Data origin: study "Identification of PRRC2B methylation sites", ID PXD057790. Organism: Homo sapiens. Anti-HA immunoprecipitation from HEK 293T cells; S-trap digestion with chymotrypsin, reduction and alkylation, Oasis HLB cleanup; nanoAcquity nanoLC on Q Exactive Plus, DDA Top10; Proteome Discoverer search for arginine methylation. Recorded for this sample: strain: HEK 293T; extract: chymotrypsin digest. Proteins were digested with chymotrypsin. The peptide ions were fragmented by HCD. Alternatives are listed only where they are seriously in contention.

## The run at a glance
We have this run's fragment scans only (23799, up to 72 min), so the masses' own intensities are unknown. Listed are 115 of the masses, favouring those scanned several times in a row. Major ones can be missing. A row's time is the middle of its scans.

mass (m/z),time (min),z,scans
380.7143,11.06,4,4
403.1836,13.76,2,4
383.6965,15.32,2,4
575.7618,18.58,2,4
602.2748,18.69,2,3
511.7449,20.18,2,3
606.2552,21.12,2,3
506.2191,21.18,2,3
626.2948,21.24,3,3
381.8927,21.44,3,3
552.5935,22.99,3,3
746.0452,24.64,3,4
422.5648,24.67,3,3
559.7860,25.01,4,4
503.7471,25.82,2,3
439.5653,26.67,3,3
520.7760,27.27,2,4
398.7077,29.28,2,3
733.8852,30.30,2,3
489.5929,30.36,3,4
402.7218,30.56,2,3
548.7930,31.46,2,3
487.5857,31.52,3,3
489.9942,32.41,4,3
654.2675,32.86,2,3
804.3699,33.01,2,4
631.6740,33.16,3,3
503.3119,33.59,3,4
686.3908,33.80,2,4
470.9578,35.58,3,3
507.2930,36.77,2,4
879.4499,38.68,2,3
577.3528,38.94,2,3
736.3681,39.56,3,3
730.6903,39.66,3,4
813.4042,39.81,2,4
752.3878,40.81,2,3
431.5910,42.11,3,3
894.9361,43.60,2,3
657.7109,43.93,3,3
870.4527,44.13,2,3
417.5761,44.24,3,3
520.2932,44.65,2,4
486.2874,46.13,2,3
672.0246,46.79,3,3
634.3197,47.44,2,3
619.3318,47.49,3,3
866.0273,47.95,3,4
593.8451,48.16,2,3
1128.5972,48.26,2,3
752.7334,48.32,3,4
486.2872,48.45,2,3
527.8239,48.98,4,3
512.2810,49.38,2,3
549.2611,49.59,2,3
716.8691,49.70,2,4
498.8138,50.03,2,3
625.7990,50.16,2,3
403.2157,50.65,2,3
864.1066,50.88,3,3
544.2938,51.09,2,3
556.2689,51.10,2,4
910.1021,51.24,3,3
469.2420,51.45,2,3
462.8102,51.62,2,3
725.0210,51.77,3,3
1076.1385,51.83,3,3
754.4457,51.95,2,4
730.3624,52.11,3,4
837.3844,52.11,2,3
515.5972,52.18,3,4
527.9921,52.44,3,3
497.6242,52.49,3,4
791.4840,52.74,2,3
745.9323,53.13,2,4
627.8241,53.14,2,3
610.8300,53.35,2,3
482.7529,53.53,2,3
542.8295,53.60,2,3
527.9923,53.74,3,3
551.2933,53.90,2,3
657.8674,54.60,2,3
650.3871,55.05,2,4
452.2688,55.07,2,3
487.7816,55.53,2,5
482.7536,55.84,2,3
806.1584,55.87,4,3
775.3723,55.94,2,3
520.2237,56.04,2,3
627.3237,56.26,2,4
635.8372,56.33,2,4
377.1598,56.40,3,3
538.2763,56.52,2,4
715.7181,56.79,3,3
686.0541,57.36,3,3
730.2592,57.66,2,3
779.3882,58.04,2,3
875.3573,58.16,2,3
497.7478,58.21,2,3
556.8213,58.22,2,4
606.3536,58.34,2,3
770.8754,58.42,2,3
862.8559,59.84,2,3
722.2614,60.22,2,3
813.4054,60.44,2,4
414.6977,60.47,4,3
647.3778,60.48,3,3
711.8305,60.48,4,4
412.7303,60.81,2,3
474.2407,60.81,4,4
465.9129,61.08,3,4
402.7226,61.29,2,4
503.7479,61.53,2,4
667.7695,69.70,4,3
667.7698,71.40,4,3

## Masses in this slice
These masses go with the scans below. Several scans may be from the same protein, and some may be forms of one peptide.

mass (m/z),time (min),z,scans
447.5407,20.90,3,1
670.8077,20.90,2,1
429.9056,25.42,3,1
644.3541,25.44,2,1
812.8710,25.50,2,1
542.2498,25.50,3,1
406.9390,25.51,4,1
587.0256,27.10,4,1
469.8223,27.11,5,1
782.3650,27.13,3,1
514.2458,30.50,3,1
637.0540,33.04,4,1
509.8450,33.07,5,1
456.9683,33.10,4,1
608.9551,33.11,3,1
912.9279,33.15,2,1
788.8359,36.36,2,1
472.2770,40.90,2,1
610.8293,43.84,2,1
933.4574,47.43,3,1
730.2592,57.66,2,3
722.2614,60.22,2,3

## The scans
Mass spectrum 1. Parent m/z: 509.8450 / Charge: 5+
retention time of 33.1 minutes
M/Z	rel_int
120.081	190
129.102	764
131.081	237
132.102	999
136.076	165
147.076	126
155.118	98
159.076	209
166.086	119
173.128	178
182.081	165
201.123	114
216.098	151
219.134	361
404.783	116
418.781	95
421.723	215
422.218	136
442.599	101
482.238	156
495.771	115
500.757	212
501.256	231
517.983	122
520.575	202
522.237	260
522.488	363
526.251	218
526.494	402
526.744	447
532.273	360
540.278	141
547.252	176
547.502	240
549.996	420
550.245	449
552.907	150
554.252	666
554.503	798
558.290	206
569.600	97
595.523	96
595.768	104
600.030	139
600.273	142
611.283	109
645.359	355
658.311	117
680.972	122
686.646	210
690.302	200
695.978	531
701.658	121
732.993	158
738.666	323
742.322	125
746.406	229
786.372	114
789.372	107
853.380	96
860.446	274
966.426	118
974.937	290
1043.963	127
Sequence: KADKDYHFKVDNDENEHQLSL 0.90
Source protein: Nucleophosmin (NPM1, P06748)
Annotated peaks:
- 132.102: y(1)
- 219.134: y(2)
- 701.658: y(17)^3
- 558.290: b(5)
- 526.251: b(13)^3
- 974.937: b(16)^2
- 695.978: b(17)^3
- 738.666: b(18)^3
- 201.123: y(2)-H2O
- 540.278: b(5)-H2O
- 966.426: b(16)-NH3^2
- 120.081: immonium F
- 136.076: immonium Y

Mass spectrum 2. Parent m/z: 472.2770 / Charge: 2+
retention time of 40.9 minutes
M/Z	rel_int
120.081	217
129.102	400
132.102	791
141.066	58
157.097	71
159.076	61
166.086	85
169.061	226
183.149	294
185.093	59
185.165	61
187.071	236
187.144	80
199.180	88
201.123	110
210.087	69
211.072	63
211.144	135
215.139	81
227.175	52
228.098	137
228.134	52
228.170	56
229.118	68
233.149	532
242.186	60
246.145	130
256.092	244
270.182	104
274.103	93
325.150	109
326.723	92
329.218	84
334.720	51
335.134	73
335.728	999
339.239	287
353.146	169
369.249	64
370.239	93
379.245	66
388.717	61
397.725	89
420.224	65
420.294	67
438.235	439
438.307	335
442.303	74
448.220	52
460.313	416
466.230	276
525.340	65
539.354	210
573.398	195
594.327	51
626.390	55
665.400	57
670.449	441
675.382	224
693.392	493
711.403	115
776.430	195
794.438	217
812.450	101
Sequence: EGSPIKVTL 0.99
Source protein: Nucleophosmin (NPM1, P06748)
Annotated peaks:
- 132.102: y(1)
- 233.149: y(2)
- 460.313: y(4)
- 573.398: y(5)
- 670.449: y(6)
- 335.728: y(6)^2
- 379.245: y(7)^2
- 187.071: b(2)
- 274.103: b(3)
- 711.403: b(7)
- 812.450: b(8)
- 215.139: y(2)-H2O
- 442.303: y(4)-H2O
- 326.723: y(6)-H2O^2
- 370.239: y(7)-H2O^2
- 169.061: b(2)-H2O
- 256.092: b(3)-H2O
- 353.146: b(4)-H2O
- 466.230: b(5)-H2O
- 594.327: b(6)-H2O
- 693.392: b(7)-H2O
- 794.438: b(8)-H2O
- 397.725: b(8)-H2O^2
- 159.076: a(2)
- 157.097: int. SP-CO
- 183.149: int. PI-CO
- 185.093: int. SP
- 201.123: int. VT
- 211.144: int. PI
- 228.170: int. KV
- 242.186: int. IK
- 329.218: int. KVT
- 339.239: int. PIK
- 438.307: int. PIKV
- 539.354: int. PIKVT

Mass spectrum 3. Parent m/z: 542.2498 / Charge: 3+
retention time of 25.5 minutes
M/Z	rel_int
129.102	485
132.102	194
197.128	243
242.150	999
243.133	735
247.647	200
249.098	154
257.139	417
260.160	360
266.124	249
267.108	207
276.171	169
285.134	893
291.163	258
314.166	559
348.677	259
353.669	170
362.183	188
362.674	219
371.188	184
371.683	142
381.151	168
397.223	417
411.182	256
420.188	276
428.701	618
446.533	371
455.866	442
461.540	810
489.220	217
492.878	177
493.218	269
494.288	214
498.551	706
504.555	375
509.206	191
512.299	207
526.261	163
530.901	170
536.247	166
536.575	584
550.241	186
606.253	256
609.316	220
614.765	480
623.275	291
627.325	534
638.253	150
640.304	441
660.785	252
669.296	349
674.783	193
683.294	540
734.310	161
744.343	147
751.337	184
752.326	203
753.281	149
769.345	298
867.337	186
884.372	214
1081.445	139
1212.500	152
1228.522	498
Sequence: HFKVDNDENEHQL 0.99
Source protein: Nucleophosmin (NPM1, P06748)
Annotated peaks:
- 132.102: y(1)
- 260.160: y(2)
- 397.223: y(3)
- 526.261: y(4)
- 640.304: y(5)
- 769.345: y(6)
- 884.372: y(7)
- 744.343: y(12)^2
- 285.134: b(2)
- 512.299: b(4)
- 627.325: b(5)
- 314.166: b(5)^2
- 371.188: b(6)^2
- 428.701: b(7)^2
- 493.218: b(8)^2
- 550.241: b(9)^2
- 1228.522: b(10)
- 614.765: b(10)^2
- 683.294: b(11)^2
- 242.150: y(2)-H2O
- 243.133: y(2)-NH3
- 623.275: y(5)-NH3
- 751.337: y(6)-H2O
- 752.326: y(6)-NH3
- 494.288: b(4)-H2O
- 247.647: b(4)-H2O^2
- 609.316: b(5)-H2O
- 362.183: b(6)-H2O^2
- 362.674: b(6)-NH3^2
- 420.188: b(7)-NH3^2
- 606.253: b(10)-NH3^2
- 674.783: b(11)-NH3^2
- 257.139: a(2)
- 536.247: precursor-H2O^3
- 536.575: precursor-NH3^3
- 249.098: int. EH-H2O
- 266.124: int. HQ
- 267.108: int. EH
- 276.171: int. FK
- 381.151: int. NEH
- 509.206: int. NEHQ

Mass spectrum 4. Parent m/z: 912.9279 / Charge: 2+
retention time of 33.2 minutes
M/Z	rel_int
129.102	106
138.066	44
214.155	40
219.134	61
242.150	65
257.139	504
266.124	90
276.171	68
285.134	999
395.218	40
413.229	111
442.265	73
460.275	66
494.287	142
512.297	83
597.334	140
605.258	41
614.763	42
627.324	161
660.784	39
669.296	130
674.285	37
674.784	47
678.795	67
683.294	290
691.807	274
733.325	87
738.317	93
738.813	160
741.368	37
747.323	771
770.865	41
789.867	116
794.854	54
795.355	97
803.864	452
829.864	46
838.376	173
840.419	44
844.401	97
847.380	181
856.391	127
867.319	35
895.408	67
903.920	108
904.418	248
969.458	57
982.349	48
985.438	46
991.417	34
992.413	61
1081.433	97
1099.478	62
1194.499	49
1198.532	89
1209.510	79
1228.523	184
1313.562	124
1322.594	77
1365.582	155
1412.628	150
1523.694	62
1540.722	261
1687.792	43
Compared with scan 3, the neutral mass is about 200.11 Da heavier. Shared peaks include that scan's b(2), b(4), b(5), b(10), b(10)^2 and b(11)^2. Moved by the same mass, divided by the ion's charge: scan 3's y(2) to 460.275 (y(4) here), y(3) to 597.334 (y(5) here), y(5) to 840.419 (y(7) here), y(6) to 969.458 (y(8) here), y(12)^2 to 844.401 (y(14)^2 here).
Sequence: HFKVDNDENEHQLSL 0.99
Source protein: Nucleophosmin (NPM1, P06748)
Annotated peaks:
- 219.134: y(2)
- 460.275: y(4)
- 597.334: y(5)
- 840.419: y(7)
- 969.458: y(8)
- 1198.532: y(10)
- 1313.562: y(11)
- 1412.628: y(12)
- 1540.722: y(13)
- 770.865: y(13)^2
- 1687.792: y(14)
- 844.401: y(14)^2
- 285.134: b(2)
- 413.229: b(3)
- 512.297: b(4)
- 627.324: b(5)
- 741.368: b(6)
- 856.391: b(7)
- 985.438: b(8)
- 1099.478: b(9)
- 1228.523: b(10)
- 614.763: b(10)^2
- 1365.582: b(11)
- 683.294: b(11)^2
- 747.323: b(12)^2
- 803.864: b(13)^2
- 847.380: b(14)^2
- 442.265: y(4)-H2O
- 1523.694: y(13)-NH3
- 395.218: b(3)-H2O
- 494.287: b(4)-H2O
- 838.376: b(7)-H2O
- 674.285: b(11)-H2O^2
- 674.784: b(11)-NH3^2
- 738.317: b(12)-H2O^2
- 738.813: b(12)-NH3^2
- 794.854: b(13)-H2O^2
- 795.355: b(13)-NH3^2
- 257.139: a(2)
- 903.920: precursor-H2O^2
- 904.418: precursor-NH3^2
- 214.155: int. QL-CO
- 242.150: int. QL
- 266.124: int. HQ
- 276.171: int. FK

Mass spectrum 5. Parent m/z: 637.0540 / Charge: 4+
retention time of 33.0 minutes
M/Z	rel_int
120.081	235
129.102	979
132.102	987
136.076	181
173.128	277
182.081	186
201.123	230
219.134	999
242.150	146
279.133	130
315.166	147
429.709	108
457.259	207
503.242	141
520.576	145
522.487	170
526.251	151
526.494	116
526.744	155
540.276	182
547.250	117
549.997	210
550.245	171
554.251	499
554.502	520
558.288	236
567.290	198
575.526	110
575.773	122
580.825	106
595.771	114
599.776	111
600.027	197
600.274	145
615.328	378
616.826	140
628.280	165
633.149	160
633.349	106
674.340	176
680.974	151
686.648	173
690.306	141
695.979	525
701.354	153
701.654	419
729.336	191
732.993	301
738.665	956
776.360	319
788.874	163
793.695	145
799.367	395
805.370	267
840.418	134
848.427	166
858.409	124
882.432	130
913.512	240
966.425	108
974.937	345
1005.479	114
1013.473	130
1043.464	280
Same neutral mass as scan 1, in a different charge state and at about the same time. The peaks in common include scan 1's b(5), b(13)^3, b(16)^2, b(17)^3, b(18)^3, y(1), y(2) and y(17)^3.
Sequence: KADKDYHFKVDNDENEHQLSL 0.99
Source protein: Nucleophosmin (NPM1, P06748)
Annotated peaks:
- 132.102: y(1)
- 219.134: y(2)
- 840.418: y(7)
- 701.654: y(17)^3
- 315.166: b(3)
- 558.288: b(5)
- 858.409: b(7)
- 429.709: b(7)^2
- 1005.479: b(8)
- 503.242: b(8)^2
- 567.290: b(9)^2
- 616.826: b(10)^2
- 674.340: b(11)^2
- 788.874: b(13)^2
- 526.251: b(13)^3
- 974.937: b(16)^2
- 1043.464: b(17)^2
- 695.979: b(17)^3
- 738.665: b(18)^3
- 776.360: b(19)^3
- 805.370: b(20)^3
- 201.123: y(2)-H2O
- 540.276: b(5)-H2O
- 966.425: b(16)-NH3^2
- 242.150: int. QL
- 120.081: immonium F
- 136.076: immonium Y

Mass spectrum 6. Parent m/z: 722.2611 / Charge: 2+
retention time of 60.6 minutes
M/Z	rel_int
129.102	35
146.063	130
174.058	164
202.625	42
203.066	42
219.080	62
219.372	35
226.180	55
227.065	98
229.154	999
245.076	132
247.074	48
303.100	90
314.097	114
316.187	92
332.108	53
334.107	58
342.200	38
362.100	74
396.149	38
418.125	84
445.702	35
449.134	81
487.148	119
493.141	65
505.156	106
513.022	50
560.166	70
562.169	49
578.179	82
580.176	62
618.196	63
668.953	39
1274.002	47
Sequence: (+42.01)-MEDSMDMDMSPL 0.99
Source protein: Nucleophosmin (NPM1, P06748)
Annotated peaks:
- 229.154: y(2)
- 316.187: y(3)
- 174.058: b(1)
- 303.100: b(2)
- 418.125: b(3)
- 505.156: b(4)
- 487.148: b(4)-H2O
- 618.196: b(5)-H2O
- 146.063: a(1)
- 203.066: int. DS
- 219.080: int. SM
- 227.065: int. ED-H2O
- 245.076: int. ED
- 247.074: int. MD
- 314.097: int. EDS-H2O
- 332.108: int. EDS
- 334.107: int. DSM
- 362.100: int. DMD
- 449.134: int. DSMD
- 493.141: int. MDMD

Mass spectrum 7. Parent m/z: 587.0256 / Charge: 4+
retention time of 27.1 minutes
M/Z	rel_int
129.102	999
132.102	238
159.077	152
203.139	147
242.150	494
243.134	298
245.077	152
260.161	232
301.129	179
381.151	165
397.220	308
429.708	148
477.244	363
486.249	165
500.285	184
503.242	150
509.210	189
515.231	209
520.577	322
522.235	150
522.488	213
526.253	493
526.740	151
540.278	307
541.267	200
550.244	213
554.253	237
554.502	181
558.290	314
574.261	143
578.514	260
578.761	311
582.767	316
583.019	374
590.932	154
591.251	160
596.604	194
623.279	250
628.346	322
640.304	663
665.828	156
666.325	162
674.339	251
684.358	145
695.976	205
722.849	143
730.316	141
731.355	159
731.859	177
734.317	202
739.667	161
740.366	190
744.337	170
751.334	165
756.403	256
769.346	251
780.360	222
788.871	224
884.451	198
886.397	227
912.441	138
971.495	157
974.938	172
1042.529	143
Relative to scan 5, the neutral mass is about 200.11 Da lighter. The peaks in common include that scan's b(5), b(7)^2, b(8)^2, b(11)^2, b(13)^2, b(16)^2, b(17)^3 and y(1). Moved by the same mass: that scan's y(7) to 640.304 (y(5) here).
Sequence: KADKDYHFKVDNDENEHQL 0.99
Source protein: Nucleophosmin (NPM1, P06748)
Annotated peaks:
- 132.102: y(1)
- 260.161: y(2)
- 397.220: y(3)
- 640.304: y(5)
- 769.346: y(6)
- 744.337: y(12)^2
- 596.604: y(14)^3
- 739.667: y(18)^3
- 558.290: b(5)
- 429.708: b(7)^2
- 503.242: b(8)^2
- 674.339: b(11)^2
- 731.355: b(12)^2
- 788.871: b(13)^2
- 974.938: b(16)^2
- 695.976: b(17)^3
- 242.150: y(2)-H2O
- 243.134: y(2)-NH3
- 623.279: y(5)-NH3
- 751.334: y(6)-H2O
- 540.278: b(5)-H2O
- 541.267: b(5)-NH3
- 665.828: b(11)-NH3^2
- 722.849: b(12)-NH3^2
- 780.360: b(13)-NH3^2
- 582.767: precursor-NH3^4
- 245.077: int. DE
- 301.129: int. YH
- 381.151: int. NEH
- 509.210: int. NEHQ
- 583.019: precursor-NH3^4+i
- 666.325: b(11)-NH3^2+i
- 731.859: b(12)^2+i

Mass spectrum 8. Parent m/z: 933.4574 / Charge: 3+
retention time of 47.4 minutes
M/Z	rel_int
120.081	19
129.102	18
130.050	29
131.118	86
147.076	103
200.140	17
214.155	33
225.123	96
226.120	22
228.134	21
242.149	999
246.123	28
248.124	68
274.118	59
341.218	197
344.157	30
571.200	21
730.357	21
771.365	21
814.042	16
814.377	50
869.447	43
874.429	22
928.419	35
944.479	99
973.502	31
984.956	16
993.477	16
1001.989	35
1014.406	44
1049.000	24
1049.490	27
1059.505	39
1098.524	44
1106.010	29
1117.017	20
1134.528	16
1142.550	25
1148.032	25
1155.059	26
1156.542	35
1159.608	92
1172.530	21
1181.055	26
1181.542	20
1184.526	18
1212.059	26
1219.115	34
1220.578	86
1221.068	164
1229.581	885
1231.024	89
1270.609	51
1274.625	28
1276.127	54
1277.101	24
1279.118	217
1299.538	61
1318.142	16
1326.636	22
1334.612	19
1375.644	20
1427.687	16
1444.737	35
Sequence: IQVPQDDDARTDAVDSVVRDIQNTQ 0.99
Source protein: Staphylococcal nuclease domain-containing protein 1 (SND1, Q7KZF4)
Annotated peaks:
- 147.076: y(1)
- 248.124: y(2)
- 874.429: y(7)
- 973.502: y(8)
- 1159.608: y(10)
- 1274.625: y(11)
- 1444.737: y(13)
- 944.479: y(17)^2
- 1001.989: y(18)^2
- 1059.505: y(19)^2
- 1117.017: y(20)^2
- 1181.055: y(21)^2
- 1229.581: y(22)^2
- 1279.118: y(23)^2
- 242.149: b(2)
- 341.218: b(3)
- 1098.524: b(20)^2
- 1155.059: b(21)^2
- 1219.115: b(22)^2
- 1276.127: b(23)^2
- 1326.636: b(24)^2
- 130.050: y(1)-NH3
- 344.157: y(3)-H2O
- 1427.687: y(13)-NH3
- 993.477: y(18)-NH3^2
- 1172.530: y(21)-NH3^2
- 1220.578: y(22)-H2O^2
- 1221.068: y(22)-NH3^2
- 1270.609: y(23)-NH3^2
- 1334.612: y(24)-NH3^2
- 225.123: b(2)-NH3
- 1318.142: b(24)-NH3^2
- 214.155: a(2)
- 200.140: int. QV-CO
- 226.120: int. PQ
- 228.134: int. QV
- 571.200: int. PQDDD

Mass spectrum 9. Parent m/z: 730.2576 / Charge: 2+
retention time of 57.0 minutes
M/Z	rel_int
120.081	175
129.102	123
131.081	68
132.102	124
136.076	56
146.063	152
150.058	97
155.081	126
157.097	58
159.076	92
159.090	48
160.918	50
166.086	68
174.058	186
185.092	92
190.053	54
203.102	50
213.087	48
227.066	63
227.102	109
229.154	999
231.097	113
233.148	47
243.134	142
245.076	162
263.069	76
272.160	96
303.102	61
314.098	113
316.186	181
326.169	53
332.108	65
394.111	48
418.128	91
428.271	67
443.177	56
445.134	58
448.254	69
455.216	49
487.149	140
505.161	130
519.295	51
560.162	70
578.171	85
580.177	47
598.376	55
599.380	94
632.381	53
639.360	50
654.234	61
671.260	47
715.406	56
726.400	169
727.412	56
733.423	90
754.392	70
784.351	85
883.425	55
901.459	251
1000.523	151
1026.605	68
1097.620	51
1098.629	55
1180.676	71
Sequence: (+42.01)-MEDSMDM(+15.99)DMSPL 0.40; or (+42.01)-MEDSMDMDM(+15.99)SPL 0.35; or (+42.01)-MEDSM(+15.99)DMDMSPL 0.25
The fragments leave the site open.
Source protein: Nucleophosmin (NPM1, P06748)
Annotated peaks (best match):
- 132.102: y(1)
- 229.154: y(2)
- 316.186: y(3)
- 174.058: b(1)
- 303.102: b(2)
- 418.128: b(3)
- 505.161: b(4)
- 487.149: b(4)-H2O
- 146.063: a(1)
- 314.098: int. EDS-H2O
- 332.108: int. EDS
- 394.111: int. MDM(+15.99)

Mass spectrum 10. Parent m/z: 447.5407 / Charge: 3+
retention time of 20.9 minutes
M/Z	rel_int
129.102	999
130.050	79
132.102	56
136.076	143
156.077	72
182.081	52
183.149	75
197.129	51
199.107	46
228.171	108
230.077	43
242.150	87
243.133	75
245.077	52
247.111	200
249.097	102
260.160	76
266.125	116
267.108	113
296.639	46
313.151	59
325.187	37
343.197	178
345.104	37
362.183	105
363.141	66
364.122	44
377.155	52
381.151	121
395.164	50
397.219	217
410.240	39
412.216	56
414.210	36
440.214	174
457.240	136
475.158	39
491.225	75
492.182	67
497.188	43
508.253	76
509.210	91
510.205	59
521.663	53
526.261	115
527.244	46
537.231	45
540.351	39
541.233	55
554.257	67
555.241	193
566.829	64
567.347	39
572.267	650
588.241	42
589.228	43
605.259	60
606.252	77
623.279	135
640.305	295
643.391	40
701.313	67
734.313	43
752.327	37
Compared with scan 3, the neutral mass is about 284.13 Da lighter. Recurring here: scan 3's y(1), y(2), y(3), y(4) and y(5). Moved by the same mass, divided by the ion's charge: that scan's b(4) to 228.171 (b(2) here), b(5) to 343.197 (b(3) here), b(11)^2 to 541.233 (b(9)^2 here).
Sequence: KVDNDENEHQL 0.99
Source protein: Nucleophosmin (NPM1, P06748)
Annotated peaks:
- 132.102: y(1)
- 260.160: y(2)
- 397.219: y(3)
- 526.261: y(4)
- 640.305: y(5)
- 228.171: b(2)
- 343.197: b(3)
- 457.240: b(4)
- 572.267: b(5)
- 701.313: b(6)
- 541.233: b(9)^2
- 605.259: b(10)^2
- 242.150: y(2)-H2O
- 243.133: y(2)-NH3
- 508.253: y(4)-H2O
- 623.279: y(5)-NH3
- 752.327: y(6)-NH3
- 325.187: b(3)-H2O
- 440.214: b(4)-NH3
- 554.257: b(5)-H2O
- 555.241: b(5)-NH3
- 230.077: int. DN
- 245.077: int. DE
- 249.097: int. EH-H2O
- 266.125: int. HQ
- 267.108: int. EH
- 345.104: int. DND
- 363.141: int. NEH-H2O
- 377.155: int. EHQ-H2O
- 381.151: int. NEH
- 395.164: int. EHQ
- 509.210: int. NEHQ

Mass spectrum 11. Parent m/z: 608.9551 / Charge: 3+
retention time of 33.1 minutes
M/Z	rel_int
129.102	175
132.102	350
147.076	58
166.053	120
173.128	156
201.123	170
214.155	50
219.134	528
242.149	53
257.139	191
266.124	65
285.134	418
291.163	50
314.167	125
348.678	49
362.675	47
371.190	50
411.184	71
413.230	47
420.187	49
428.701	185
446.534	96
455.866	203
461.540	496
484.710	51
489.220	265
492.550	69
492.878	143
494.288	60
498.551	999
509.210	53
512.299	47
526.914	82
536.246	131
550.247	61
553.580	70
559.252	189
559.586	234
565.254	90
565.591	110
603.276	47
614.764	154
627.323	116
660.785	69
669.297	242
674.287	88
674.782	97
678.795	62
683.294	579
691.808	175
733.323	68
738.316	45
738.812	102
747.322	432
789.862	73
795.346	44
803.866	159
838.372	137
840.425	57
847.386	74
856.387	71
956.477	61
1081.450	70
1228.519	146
Same neutral mass as scan 4, in a different charge state and at about the same time. Shared peaks include that scan's b(10), b(10)^2, b(11)^2, b(12)^2, b(13)^2, b(14)^2, y(2) and y(7).
Sequence: HFKVDNDENEHQLSL 0.99
Source protein: Nucleophosmin (NPM1, P06748)
Annotated peaks:
- 132.102: y(1)
- 219.134: y(2)
- 840.425: y(7)
- 285.134: b(2)
- 413.230: b(3)
- 512.299: b(4)
- 627.323: b(5)
- 314.167: b(5)^2
- 371.190: b(6)^2
- 856.387: b(7)
- 428.701: b(7)^2
- 550.247: b(9)^2
- 1228.519: b(10)
- 614.764: b(10)^2
- 683.294: b(11)^2
- 747.322: b(12)^2
- 803.866: b(13)^2
- 847.386: b(14)^2
- 201.123: y(2)-H2O
- 494.288: b(4)-H2O
- 362.675: b(6)-NH3^2
- 420.187: b(7)-NH3^2
- 484.710: b(8)-NH3^2
- 674.287: b(11)-H2O^2
- 674.782: b(11)-NH3^2
- 738.316: b(12)-H2O^2
- 738.812: b(12)-NH3^2
- 795.346: b(13)-NH3^2
- 257.139: a(2)
- 603.276: precursor-NH3^3
- 214.155: int. QL-CO
- 242.149: int. QL
- 266.124: int. HQ
- 509.210: int. NEHQ

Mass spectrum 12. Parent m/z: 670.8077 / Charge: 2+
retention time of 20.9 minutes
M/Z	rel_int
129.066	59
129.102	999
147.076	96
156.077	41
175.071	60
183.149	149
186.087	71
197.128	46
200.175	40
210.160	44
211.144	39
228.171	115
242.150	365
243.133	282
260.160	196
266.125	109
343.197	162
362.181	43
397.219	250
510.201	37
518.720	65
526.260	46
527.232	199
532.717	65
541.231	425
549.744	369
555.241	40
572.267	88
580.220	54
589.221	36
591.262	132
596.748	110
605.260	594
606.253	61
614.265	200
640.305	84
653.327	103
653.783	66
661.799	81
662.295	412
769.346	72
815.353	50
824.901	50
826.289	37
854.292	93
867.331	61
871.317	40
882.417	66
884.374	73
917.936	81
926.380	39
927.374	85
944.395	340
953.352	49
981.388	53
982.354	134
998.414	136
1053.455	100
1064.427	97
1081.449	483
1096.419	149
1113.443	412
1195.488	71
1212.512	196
The same neutral mass as scan 10, at another charge and at about the same time. Recurring here: scan 10's b(3), b(5), b(9)^2, b(10)^2, y(2), y(3), y(4) and y(5).
Sequence: KVDNDENEHQL 0.99
Source protein: Nucleophosmin (NPM1, P06748)
Annotated peaks:
- 260.160: y(2)
- 397.219: y(3)
- 526.260: y(4)
- 640.305: y(5)
- 769.346: y(6)
- 884.374: y(7)
- 998.414: y(8)
- 1113.443: y(9)
- 1212.512: y(10)
- 228.171: b(2)
- 343.197: b(3)
- 572.267: b(5)
- 815.353: b(7)
- 944.395: b(8)
- 1081.449: b(9)
- 541.231: b(9)^2
- 605.260: b(10)^2
- 242.150: y(2)-H2O
- 243.133: y(2)-NH3
- 981.388: y(8)-NH3
- 1096.419: y(9)-NH3
- 1195.488: y(10)-NH3
- 210.160: b(2)-H2O
- 211.144: b(2)-NH3
- 555.241: b(5)-NH3
- 926.380: b(8)-H2O
- 927.374: b(8)-NH3
- 1064.427: b(9)-NH3
- 532.717: b(9)-NH3^2
- 596.748: b(10)-NH3^2
- 200.175: a(2)
- 1053.455: a(9)
- 661.799: precursor-H2O^2
- 662.295: precursor-NH3^2
- 266.125: int. HQ

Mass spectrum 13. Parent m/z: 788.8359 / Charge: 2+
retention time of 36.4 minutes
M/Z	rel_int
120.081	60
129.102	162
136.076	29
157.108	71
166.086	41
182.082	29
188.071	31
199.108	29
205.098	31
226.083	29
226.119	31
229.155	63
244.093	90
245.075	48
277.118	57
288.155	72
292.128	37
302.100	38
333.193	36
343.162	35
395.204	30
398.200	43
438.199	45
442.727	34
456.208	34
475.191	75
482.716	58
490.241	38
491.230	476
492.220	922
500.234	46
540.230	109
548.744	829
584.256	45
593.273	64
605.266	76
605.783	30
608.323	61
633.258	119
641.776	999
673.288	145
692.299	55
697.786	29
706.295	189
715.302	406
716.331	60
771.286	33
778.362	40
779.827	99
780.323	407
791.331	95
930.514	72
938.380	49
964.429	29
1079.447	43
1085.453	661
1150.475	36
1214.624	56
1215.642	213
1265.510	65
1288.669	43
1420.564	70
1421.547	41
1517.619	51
Sequence: RYGDFRADDADEF 0.99
Source protein: Staphylococcal nuclease domain-containing protein 1 (SND1, Q7KZF4)
Annotated peaks:
- 166.086: y(1)
- 938.380: y(8)
- 1085.453: y(9)
- 1420.564: y(12)
- 492.220: b(4)
- 398.200: b(6)^2
- 491.230: b(8)^2
- 548.744: b(9)^2
- 641.776: b(11)^2
- 706.295: b(12)^2
- 277.118: y(2)-H2O
- 475.191: b(4)-NH3
- 778.362: b(6)-NH3
- 964.429: b(8)-NH3
- 482.716: b(8)-NH3^2
- 1079.447: b(9)-NH3
- 540.230: b(9)-NH3^2
- 1265.510: b(11)-NH3
- 633.258: b(11)-NH3^2
- 697.786: b(12)-NH3^2
- 779.827: precursor-H2O^2
- 780.323: precursor-NH3^2
- 245.075: int. DE
- 302.100: int. ADD
- 490.241: int. DFRA
- 120.081: immonium F
- 136.076: immonium Y

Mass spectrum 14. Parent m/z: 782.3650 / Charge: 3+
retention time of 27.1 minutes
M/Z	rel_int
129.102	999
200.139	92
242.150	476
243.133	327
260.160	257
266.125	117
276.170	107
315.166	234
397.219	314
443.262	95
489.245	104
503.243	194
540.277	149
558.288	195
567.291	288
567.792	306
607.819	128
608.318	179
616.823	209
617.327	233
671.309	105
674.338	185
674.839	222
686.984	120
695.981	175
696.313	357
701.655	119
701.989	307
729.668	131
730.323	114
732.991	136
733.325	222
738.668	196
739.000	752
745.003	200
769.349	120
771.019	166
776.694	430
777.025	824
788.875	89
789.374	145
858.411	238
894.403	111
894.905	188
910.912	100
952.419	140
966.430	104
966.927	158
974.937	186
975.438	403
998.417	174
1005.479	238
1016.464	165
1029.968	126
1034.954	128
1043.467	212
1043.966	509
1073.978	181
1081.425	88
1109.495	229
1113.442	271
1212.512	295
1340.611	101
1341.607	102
Same neutral mass as scan 7, at another charge and at about the same time. The peaks in common include scan 7's b(5), b(8)^2, b(11)^2, b(13)^2, b(16)^2, y(2), y(3) and y(6).
Sequence: KADKDYHFKVDNDENEHQL 0.99
Source protein: Nucleophosmin (NPM1, P06748)
Annotated peaks:
- 260.160: y(2)
- 397.219: y(3)
- 769.349: y(6)
- 998.417: y(8)
- 1113.442: y(9)
- 1212.512: y(10)
- 1340.611: y(11)
- 894.403: y(14)^2
- 200.139: b(2)
- 315.166: b(3)
- 443.262: b(4)
- 558.288: b(5)
- 858.411: b(7)
- 1005.479: b(8)
- 503.243: b(8)^2
- 567.291: b(9)^2
- 616.823: b(10)^2
- 674.338: b(11)^2
- 788.875: b(13)^2
- 974.937: b(16)^2
- 1043.467: b(17)^2
- 242.150: y(2)-H2O
- 243.133: y(2)-NH3
- 540.277: b(5)-H2O
- 607.819: b(10)-H2O^2
- 966.430: b(16)-NH3^2
- 1034.954: b(17)-NH3^2
- 776.694: precursor-NH3^3
- 567.792: b(9)^2+i
- 608.318: b(10)-H2O^2+i
- 617.327: b(10)^2+i
- 674.839: b(11)^2+i
- 777.025: precursor-NH3^3+i
- 789.374: b(13)^2+i
- 894.905: y(14)^2+i
- 966.927: b(16)-NH3^2+i
- 975.438: b(16)^2+i
- 1043.966: b(17)^2+i
- 1341.607: y(11)+i

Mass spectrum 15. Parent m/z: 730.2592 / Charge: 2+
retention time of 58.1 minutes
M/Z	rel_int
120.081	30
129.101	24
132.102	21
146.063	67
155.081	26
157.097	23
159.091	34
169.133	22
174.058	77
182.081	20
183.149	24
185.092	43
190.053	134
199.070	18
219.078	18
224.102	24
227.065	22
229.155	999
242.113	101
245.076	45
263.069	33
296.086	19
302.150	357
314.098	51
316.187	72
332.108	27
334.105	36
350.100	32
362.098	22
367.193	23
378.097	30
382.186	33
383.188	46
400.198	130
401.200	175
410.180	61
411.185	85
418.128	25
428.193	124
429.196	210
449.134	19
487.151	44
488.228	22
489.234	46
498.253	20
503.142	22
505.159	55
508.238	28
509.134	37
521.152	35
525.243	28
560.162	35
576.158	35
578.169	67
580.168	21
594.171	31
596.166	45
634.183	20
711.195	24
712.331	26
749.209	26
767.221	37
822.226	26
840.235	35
Relative to scan 6, this peptide measures about 16.00 Da heavier. The peaks in common include scan 6's b(1), b(3), b(4), y(2) and y(3).
Sequence: (+42.01)-MEDSM(+15.99)DMDMSPL 0.95
Source protein: Nucleophosmin (NPM1, P06748)
Annotated peaks:
- 132.102: y(1)
- 229.155: y(2)
- 316.187: y(3)
- 174.058: b(1)
- 418.128: b(3)
- 505.159: b(4)
- 767.221: b(6)
- 487.151: b(4)-H2O
- 634.183: b(5)-H2O
- 749.209: b(6)-H2O
- 146.063: a(1)
- 314.098: int. EDS-H2O
- 332.108: int. EDS
- 334.105: int. DMS
- 350.100: int. DSM(+15.99)
- 362.098: int. DMD
- 509.134: int. M(+15.99)DMD

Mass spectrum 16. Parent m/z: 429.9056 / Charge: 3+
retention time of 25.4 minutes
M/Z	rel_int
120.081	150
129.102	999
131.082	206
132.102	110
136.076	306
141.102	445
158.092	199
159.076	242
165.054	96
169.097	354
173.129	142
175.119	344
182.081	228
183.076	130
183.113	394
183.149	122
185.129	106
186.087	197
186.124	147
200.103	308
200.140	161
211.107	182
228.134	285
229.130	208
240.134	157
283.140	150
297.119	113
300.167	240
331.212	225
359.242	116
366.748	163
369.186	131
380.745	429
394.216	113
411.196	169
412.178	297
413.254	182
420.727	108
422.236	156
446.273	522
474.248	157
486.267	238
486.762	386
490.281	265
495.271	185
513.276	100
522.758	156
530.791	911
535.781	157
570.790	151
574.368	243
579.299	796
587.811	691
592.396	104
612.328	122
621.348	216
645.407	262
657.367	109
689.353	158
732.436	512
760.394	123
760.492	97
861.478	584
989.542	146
Sequence: LNAQESAKSARL 0.99
Source protein: Staphylococcal nuclease domain-containing protein 1 (SND1, Q7KZF4)
Annotated peaks:
- 132.102: y(1)
- 359.242: y(3)
- 446.273: y(4)
- 574.368: y(5)
- 645.407: y(6)
- 732.436: y(7)
- 861.478: y(8)
- 989.542: y(9)
- 495.271: y(9)^2
- 530.791: y(10)^2
- 587.811: y(11)^2
- 228.134: b(2)
- 422.236: y(8)-H2O^2
- 486.267: y(9)-H2O^2
- 486.762: y(9)-NH3^2
- 579.299: y(11)-NH3^2
- 211.107: b(2)-NH3
- 200.140: a(2)
- 131.082: int. SA-CO
- 158.092: int. NA-CO
- 159.076: int. SA
- 186.087: int. NA
- 200.103: int. AQ

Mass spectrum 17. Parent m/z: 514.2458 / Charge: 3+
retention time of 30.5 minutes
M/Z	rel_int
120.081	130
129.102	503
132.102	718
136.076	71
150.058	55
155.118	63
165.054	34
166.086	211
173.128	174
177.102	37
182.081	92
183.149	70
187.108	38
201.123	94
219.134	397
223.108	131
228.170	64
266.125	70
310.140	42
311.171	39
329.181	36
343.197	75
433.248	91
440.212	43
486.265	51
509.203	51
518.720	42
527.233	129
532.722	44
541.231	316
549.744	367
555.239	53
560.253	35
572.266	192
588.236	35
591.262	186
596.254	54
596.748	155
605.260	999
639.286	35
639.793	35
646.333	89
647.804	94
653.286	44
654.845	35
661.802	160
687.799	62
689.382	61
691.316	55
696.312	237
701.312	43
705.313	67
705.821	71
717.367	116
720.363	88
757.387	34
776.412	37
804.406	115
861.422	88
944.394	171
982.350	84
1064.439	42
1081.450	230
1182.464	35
Against scan 12, this peptide measures about 200.11 Da heavier. Shared peaks include that scan's b(2), b(3), b(5), b(8), b(9), b(9)^2 and b(10)^2.
Sequence: KVDNDENEHQLSL 0.99
Source protein: Nucleophosmin (NPM1, P06748)
Annotated peaks:
- 132.102: y(1)
- 219.134: y(2)
- 228.170: b(2)
- 343.197: b(3)
- 572.266: b(5)
- 701.312: b(6)
- 944.394: b(8)
- 1081.450: b(9)
- 541.231: b(9)^2
- 605.260: b(10)^2
- 661.802: b(11)^2
- 705.313: b(12)^2
- 201.123: y(2)-H2O
- 591.262: y(10)-NH3^2
- 440.212: b(4)-NH3
- 555.239: b(5)-NH3
- 532.722: b(9)-NH3^2
- 596.254: b(10)-H2O^2
- 596.748: b(10)-NH3^2
- 653.286: b(11)-NH3^2
- 696.312: b(12)-H2O^2
- 266.125: int. HQ
- 311.171: int. QLS-H2O
- 329.181: int. QLS

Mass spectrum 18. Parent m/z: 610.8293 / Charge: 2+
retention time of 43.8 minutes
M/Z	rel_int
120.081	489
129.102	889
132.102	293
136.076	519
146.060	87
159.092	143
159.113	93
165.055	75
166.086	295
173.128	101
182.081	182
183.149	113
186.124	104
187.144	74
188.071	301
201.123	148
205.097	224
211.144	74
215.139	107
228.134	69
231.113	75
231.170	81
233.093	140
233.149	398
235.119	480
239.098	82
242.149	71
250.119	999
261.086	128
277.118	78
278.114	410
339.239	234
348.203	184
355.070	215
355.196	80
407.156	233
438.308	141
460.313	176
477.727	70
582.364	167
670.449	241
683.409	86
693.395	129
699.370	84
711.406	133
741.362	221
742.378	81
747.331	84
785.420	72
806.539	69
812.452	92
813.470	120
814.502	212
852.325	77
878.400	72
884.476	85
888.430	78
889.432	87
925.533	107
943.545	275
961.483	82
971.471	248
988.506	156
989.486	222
Relative to scan 2, the neutral mass is about 277.10 Da heavier. Recurring here: scan 2's y(1), y(2), y(4) and y(6). Shifted by that mass: scan 2's b(7) to 988.506 (b(9) here).
Sequence: NYEGSPIKVTL 0.99
Source protein: Nucleophosmin (NPM1, P06748)
Annotated peaks:
- 132.102: y(1)
- 233.149: y(2)
- 460.313: y(4)
- 670.449: y(6)
- 814.502: y(8)
- 943.545: y(9)
- 278.114: b(2)
- 407.156: b(3)
- 889.432: b(8)
- 988.506: b(9)
- 215.139: y(2)-H2O
- 925.533: y(9)-H2O
- 261.086: b(2)-NH3
- 250.119: a(2)
- 339.239: int. PIK
- 355.196: int. GSPI
- 438.308: int. PIKV
- 136.076: immonium Y

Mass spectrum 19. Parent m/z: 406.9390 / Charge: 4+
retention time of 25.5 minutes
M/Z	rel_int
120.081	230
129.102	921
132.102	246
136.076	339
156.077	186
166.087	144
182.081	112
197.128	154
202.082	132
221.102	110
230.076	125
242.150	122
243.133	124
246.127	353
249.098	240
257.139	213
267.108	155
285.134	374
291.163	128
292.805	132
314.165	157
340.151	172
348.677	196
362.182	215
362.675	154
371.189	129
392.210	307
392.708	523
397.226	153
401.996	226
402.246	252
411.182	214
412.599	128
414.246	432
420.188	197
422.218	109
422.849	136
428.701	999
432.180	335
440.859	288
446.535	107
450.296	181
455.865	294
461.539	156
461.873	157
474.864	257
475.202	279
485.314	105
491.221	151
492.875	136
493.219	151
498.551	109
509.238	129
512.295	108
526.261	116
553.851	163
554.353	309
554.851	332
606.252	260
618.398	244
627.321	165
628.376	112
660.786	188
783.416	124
The same neutral mass as scan 3, at another charge and at about the same time. Recurring here: scan 3's b(5), b(5)^2, b(6)^2, b(7)^2, b(8)^2, y(1), y(3) and y(4).
Sequence: HFKVDNDENEHQL 0.99
Source protein: Nucleophosmin (NPM1, P06748)
Annotated peaks:
- 132.102: y(1)
- 397.226: y(3)
- 526.261: y(4)
- 285.134: b(2)
- 512.295: b(4)
- 627.321: b(5)
- 314.165: b(5)^2
- 371.189: b(6)^2
- 428.701: b(7)^2
- 493.219: b(8)^2
- 455.865: b(11)^3
- 498.551: b(12)^3
- 242.150: y(2)-H2O
- 243.133: y(2)-NH3
- 509.238: y(4)-NH3
- 362.182: b(6)-H2O^2
- 362.675: b(6)-NH3^2
- 420.188: b(7)-NH3^2
- 606.252: b(10)-NH3^2
- 257.139: a(2)
- 120.081: immonium F

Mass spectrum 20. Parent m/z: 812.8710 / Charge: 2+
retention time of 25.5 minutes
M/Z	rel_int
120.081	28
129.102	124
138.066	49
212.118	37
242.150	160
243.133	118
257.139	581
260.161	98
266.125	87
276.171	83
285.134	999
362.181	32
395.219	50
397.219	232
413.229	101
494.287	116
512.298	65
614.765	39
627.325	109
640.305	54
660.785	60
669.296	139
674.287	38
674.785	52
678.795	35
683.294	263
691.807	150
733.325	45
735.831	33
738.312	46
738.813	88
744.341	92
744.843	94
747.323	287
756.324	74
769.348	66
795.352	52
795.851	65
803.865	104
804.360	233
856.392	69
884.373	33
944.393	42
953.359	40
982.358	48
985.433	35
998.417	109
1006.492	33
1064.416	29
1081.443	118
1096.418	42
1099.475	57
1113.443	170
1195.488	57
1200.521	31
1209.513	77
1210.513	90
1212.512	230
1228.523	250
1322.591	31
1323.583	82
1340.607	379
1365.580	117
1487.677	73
The same neutral mass as scan 3, in a different charge state and at about the same time. The peaks in common include scan 3's b(10)^2, b(11)^2, y(2), y(3), y(5), y(6), y(7) and y(12)^2.
Sequence: HFKVDNDENEHQL 0.99
Source protein: Nucleophosmin (NPM1, P06748)
Annotated peaks:
- 260.161: y(2)
- 397.219: y(3)
- 640.305: y(5)
- 769.348: y(6)
- 884.373: y(7)
- 998.417: y(8)
- 1113.443: y(9)
- 1212.512: y(10)
- 1340.607: y(11)
- 1487.677: y(12)
- 744.341: y(12)^2
- 285.134: b(2)
- 413.229: b(3)
- 512.298: b(4)
- 627.325: b(5)
- 856.392: b(7)
- 985.433: b(8)
- 1099.475: b(9)
- 1228.523: b(10)
- 614.765: b(10)^2
- 1365.580: b(11)
- 683.294: b(11)^2
- 747.323: b(12)^2
- 242.150: y(2)-H2O
- 243.133: y(2)-NH3
- 1096.418: y(9)-NH3
- 1195.488: y(10)-NH3
- 1322.591: y(11)-H2O
- 1323.583: y(11)-NH3
- 735.831: y(12)-NH3^2
- 395.219: b(3)-H2O
- 494.287: b(4)-H2O
- 362.181: b(6)-H2O^2
- 1210.513: b(10)-H2O
- 674.287: b(11)-H2O^2
- 674.785: b(11)-NH3^2
- 738.312: b(12)-H2O^2
- 738.813: b(12)-NH3^2
- 257.139: a(2)
- 1200.521: a(10)
- 803.865: precursor-H2O^2
- 804.360: precursor-NH3^2
- 266.125: int. HQ
- 276.171: int. FK
- 120.081: immonium F
- 744.843: y(12)^2+i

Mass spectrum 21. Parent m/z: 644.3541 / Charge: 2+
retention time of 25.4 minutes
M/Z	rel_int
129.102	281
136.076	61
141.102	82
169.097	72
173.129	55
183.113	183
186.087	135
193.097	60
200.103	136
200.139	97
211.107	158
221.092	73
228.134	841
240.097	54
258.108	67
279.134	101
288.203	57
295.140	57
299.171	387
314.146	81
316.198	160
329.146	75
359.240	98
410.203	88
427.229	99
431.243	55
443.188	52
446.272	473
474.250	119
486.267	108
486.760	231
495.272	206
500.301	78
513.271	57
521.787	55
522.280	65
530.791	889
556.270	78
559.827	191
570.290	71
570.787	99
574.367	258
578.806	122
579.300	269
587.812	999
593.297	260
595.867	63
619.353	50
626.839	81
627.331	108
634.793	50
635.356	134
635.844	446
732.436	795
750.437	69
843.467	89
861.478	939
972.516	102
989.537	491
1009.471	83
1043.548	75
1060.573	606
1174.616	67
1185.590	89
The same neutral mass as scan 16, in a different charge state and at about the same time. Recurring here: that scan's y(4), y(5), y(7), y(8), y(9), y(9)^2, y(10)^2 and y(11)^2.
Sequence: LNAQESAKSARL 0.99
Source protein: Staphylococcal nuclease domain-containing protein 1 (SND1, Q7KZF4)
Annotated peaks:
- 288.203: y(2)
- 359.240: y(3)
- 446.272: y(4)
- 574.367: y(5)
- 732.436: y(7)
- 861.478: y(8)
- 431.243: y(8)^2
- 989.537: y(9)
- 495.272: y(9)^2
- 1060.573: y(10)
- 530.791: y(10)^2
- 1174.616: y(11)
- 587.812: y(11)^2
- 228.134: b(2)
- 299.171: b(3)
- 427.229: b(4)
- 556.270: b(5)
- 578.806: b(11)^2
- 843.467: y(8)-H2O
- 972.516: y(9)-NH3
- 486.267: y(9)-H2O^2
- 486.760: y(9)-NH3^2
- 1043.548: y(10)-NH3
- 521.787: y(10)-H2O^2
- 522.280: y(10)-NH3^2
- 579.300: y(11)-NH3^2
- 211.107: b(2)-NH3
- 410.203: b(4)-NH3
- 570.290: b(11)-NH3^2
- 200.139: a(2)
- 635.844: precursor-NH3^2
- 186.087: int. NA
- 200.103: int. AQ
- 240.097: int. QE-H2O
- 258.108: int. QE
- 314.146: int. NAQ
- 329.146: int. AQE
- 443.188: int. NAQE
- 570.787: b(11)-NH3^2+i

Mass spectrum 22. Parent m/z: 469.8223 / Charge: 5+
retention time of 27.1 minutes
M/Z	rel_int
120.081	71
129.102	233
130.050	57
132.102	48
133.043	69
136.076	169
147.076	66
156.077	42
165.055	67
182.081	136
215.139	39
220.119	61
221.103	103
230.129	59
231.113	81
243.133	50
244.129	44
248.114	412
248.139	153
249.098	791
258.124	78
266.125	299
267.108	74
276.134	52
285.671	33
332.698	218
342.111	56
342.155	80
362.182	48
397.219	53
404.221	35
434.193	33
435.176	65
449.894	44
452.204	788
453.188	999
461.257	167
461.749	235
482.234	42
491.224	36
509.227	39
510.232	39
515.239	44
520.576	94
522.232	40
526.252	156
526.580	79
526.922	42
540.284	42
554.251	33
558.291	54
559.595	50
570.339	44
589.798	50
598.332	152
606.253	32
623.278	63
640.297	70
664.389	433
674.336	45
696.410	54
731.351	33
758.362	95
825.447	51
Same neutral mass as scan 7, at another charge and at about the same time. Shared peaks include scan 7's b(5), b(11)^2, b(12)^2, y(1), y(3) and y(5).
Sequence: KADKDYHFKVDNDENEHQL 0.90
Source protein: Nucleophosmin (NPM1, P06748)
Annotated peaks:
- 132.102: y(1)
- 397.219: y(3)
- 526.252: y(4)
- 640.297: y(5)
- 558.291: b(5)
- 674.336: b(11)^2
- 449.894: b(11)^3
- 731.351: b(12)^2
- 243.133: y(2)-NH3
- 509.227: y(4)-NH3
- 623.278: y(5)-NH3
- 540.284: b(5)-H2O
- 120.081: immonium F
- 136.076: immonium Y

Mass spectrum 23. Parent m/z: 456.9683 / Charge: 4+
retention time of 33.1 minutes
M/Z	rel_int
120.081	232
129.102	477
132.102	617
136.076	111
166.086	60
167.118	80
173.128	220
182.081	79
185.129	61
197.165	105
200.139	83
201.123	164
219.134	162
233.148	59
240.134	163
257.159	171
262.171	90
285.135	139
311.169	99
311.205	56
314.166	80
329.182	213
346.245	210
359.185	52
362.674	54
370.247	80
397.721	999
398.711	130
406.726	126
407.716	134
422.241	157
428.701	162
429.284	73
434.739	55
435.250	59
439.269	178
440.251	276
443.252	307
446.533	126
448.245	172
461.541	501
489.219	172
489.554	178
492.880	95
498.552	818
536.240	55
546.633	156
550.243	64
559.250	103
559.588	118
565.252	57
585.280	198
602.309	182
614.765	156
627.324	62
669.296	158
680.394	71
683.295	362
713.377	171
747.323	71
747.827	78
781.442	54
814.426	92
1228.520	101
The same neutral mass as scan 11, in a different charge state and at about the same time. The peaks in common include scan 11's b(7)^2, b(9)^2, b(10), b(10)^2, b(11)^2, b(12)^2, y(1) and y(2).
Sequence: HFKVDNDENEHQLSL 0.99
Source protein: Nucleophosmin (NPM1, P06748)
Annotated peaks:
- 132.102: y(1)
- 219.134: y(2)
- 285.135: b(2)
- 627.324: b(5)
- 314.166: b(5)^2
- 428.701: b(7)^2
- 550.243: b(9)^2
- 1228.520: b(10)
- 614.765: b(10)^2
- 683.295: b(11)^2
- 747.323: b(12)^2
- 498.552: b(12)^3
- 536.240: b(13)^3
- 565.252: b(14)^3
- 201.123: y(2)-H2O
- 443.252: y(4)-NH3
- 362.674: b(6)-NH3^2
- 311.169: int. QLS-H2O
- 329.182: int. QLS
- 120.081: immonium F
- 747.827: b(12)^2+i

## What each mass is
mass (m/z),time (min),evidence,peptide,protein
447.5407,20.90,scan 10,KVDNDENEHQL,NPM1
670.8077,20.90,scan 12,KVDNDENEHQL,NPM1
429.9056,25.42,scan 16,LNAQESAKSARL,SND1
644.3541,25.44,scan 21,LNAQESAKSARL,SND1
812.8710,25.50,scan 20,HFKVDNDENEHQL,NPM1
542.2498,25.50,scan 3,HFKVDNDENEHQL,NPM1
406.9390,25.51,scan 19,HFKVDNDENEHQL,NPM1
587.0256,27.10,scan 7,KADKDYHFKVDNDENEHQL,NPM1
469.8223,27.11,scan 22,KADKDYHFKVDNDENEHQL,NPM1
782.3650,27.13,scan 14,KADKDYHFKVDNDENEHQL,NPM1
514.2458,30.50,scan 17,KVDNDENEHQLSL,NPM1
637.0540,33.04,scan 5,KADKDYHFKVDNDENEHQLSL,NPM1
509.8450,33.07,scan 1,KADKDYHFKVDNDENEHQLSL,NPM1
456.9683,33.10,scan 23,HFKVDNDENEHQLSL,NPM1
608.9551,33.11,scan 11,HFKVDNDENEHQLSL,NPM1
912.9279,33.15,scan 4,HFKVDNDENEHQLSL,NPM1
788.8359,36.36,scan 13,RYGDFRADDADEF,SND1
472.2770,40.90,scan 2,EGSPIKVTL,NPM1
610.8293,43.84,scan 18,NYEGSPIKVTL,NPM1
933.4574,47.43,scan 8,IQVPQDDDARTDAVDSVVRDIQNTQ,SND1
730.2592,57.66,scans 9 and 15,(+42.01)-MEDSM(+15.99)DMDMSPL,NPM1
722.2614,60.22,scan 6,(+42.01)-MEDSMDMDMSPL,NPM1

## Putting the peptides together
- Scans 1, 2, 3, 4, 5, 6, 7, 9, 10, 11, 12, 14, 15, 17, 18, 19, 20, 22 and 23: 9 peptides of Nucleophosmin (NPM1, P06748). These scans cover residues 1-12, 24-44 and 66-76 of its 294 residues.
- Scans 8, 13, 16 and 21: 3 peptides of Staphylococcal nuclease domain-containing protein 1 (SND1, Q7KZF4). These scans cover residues 801-825, 879-890 and 894-906 of its 910 residues.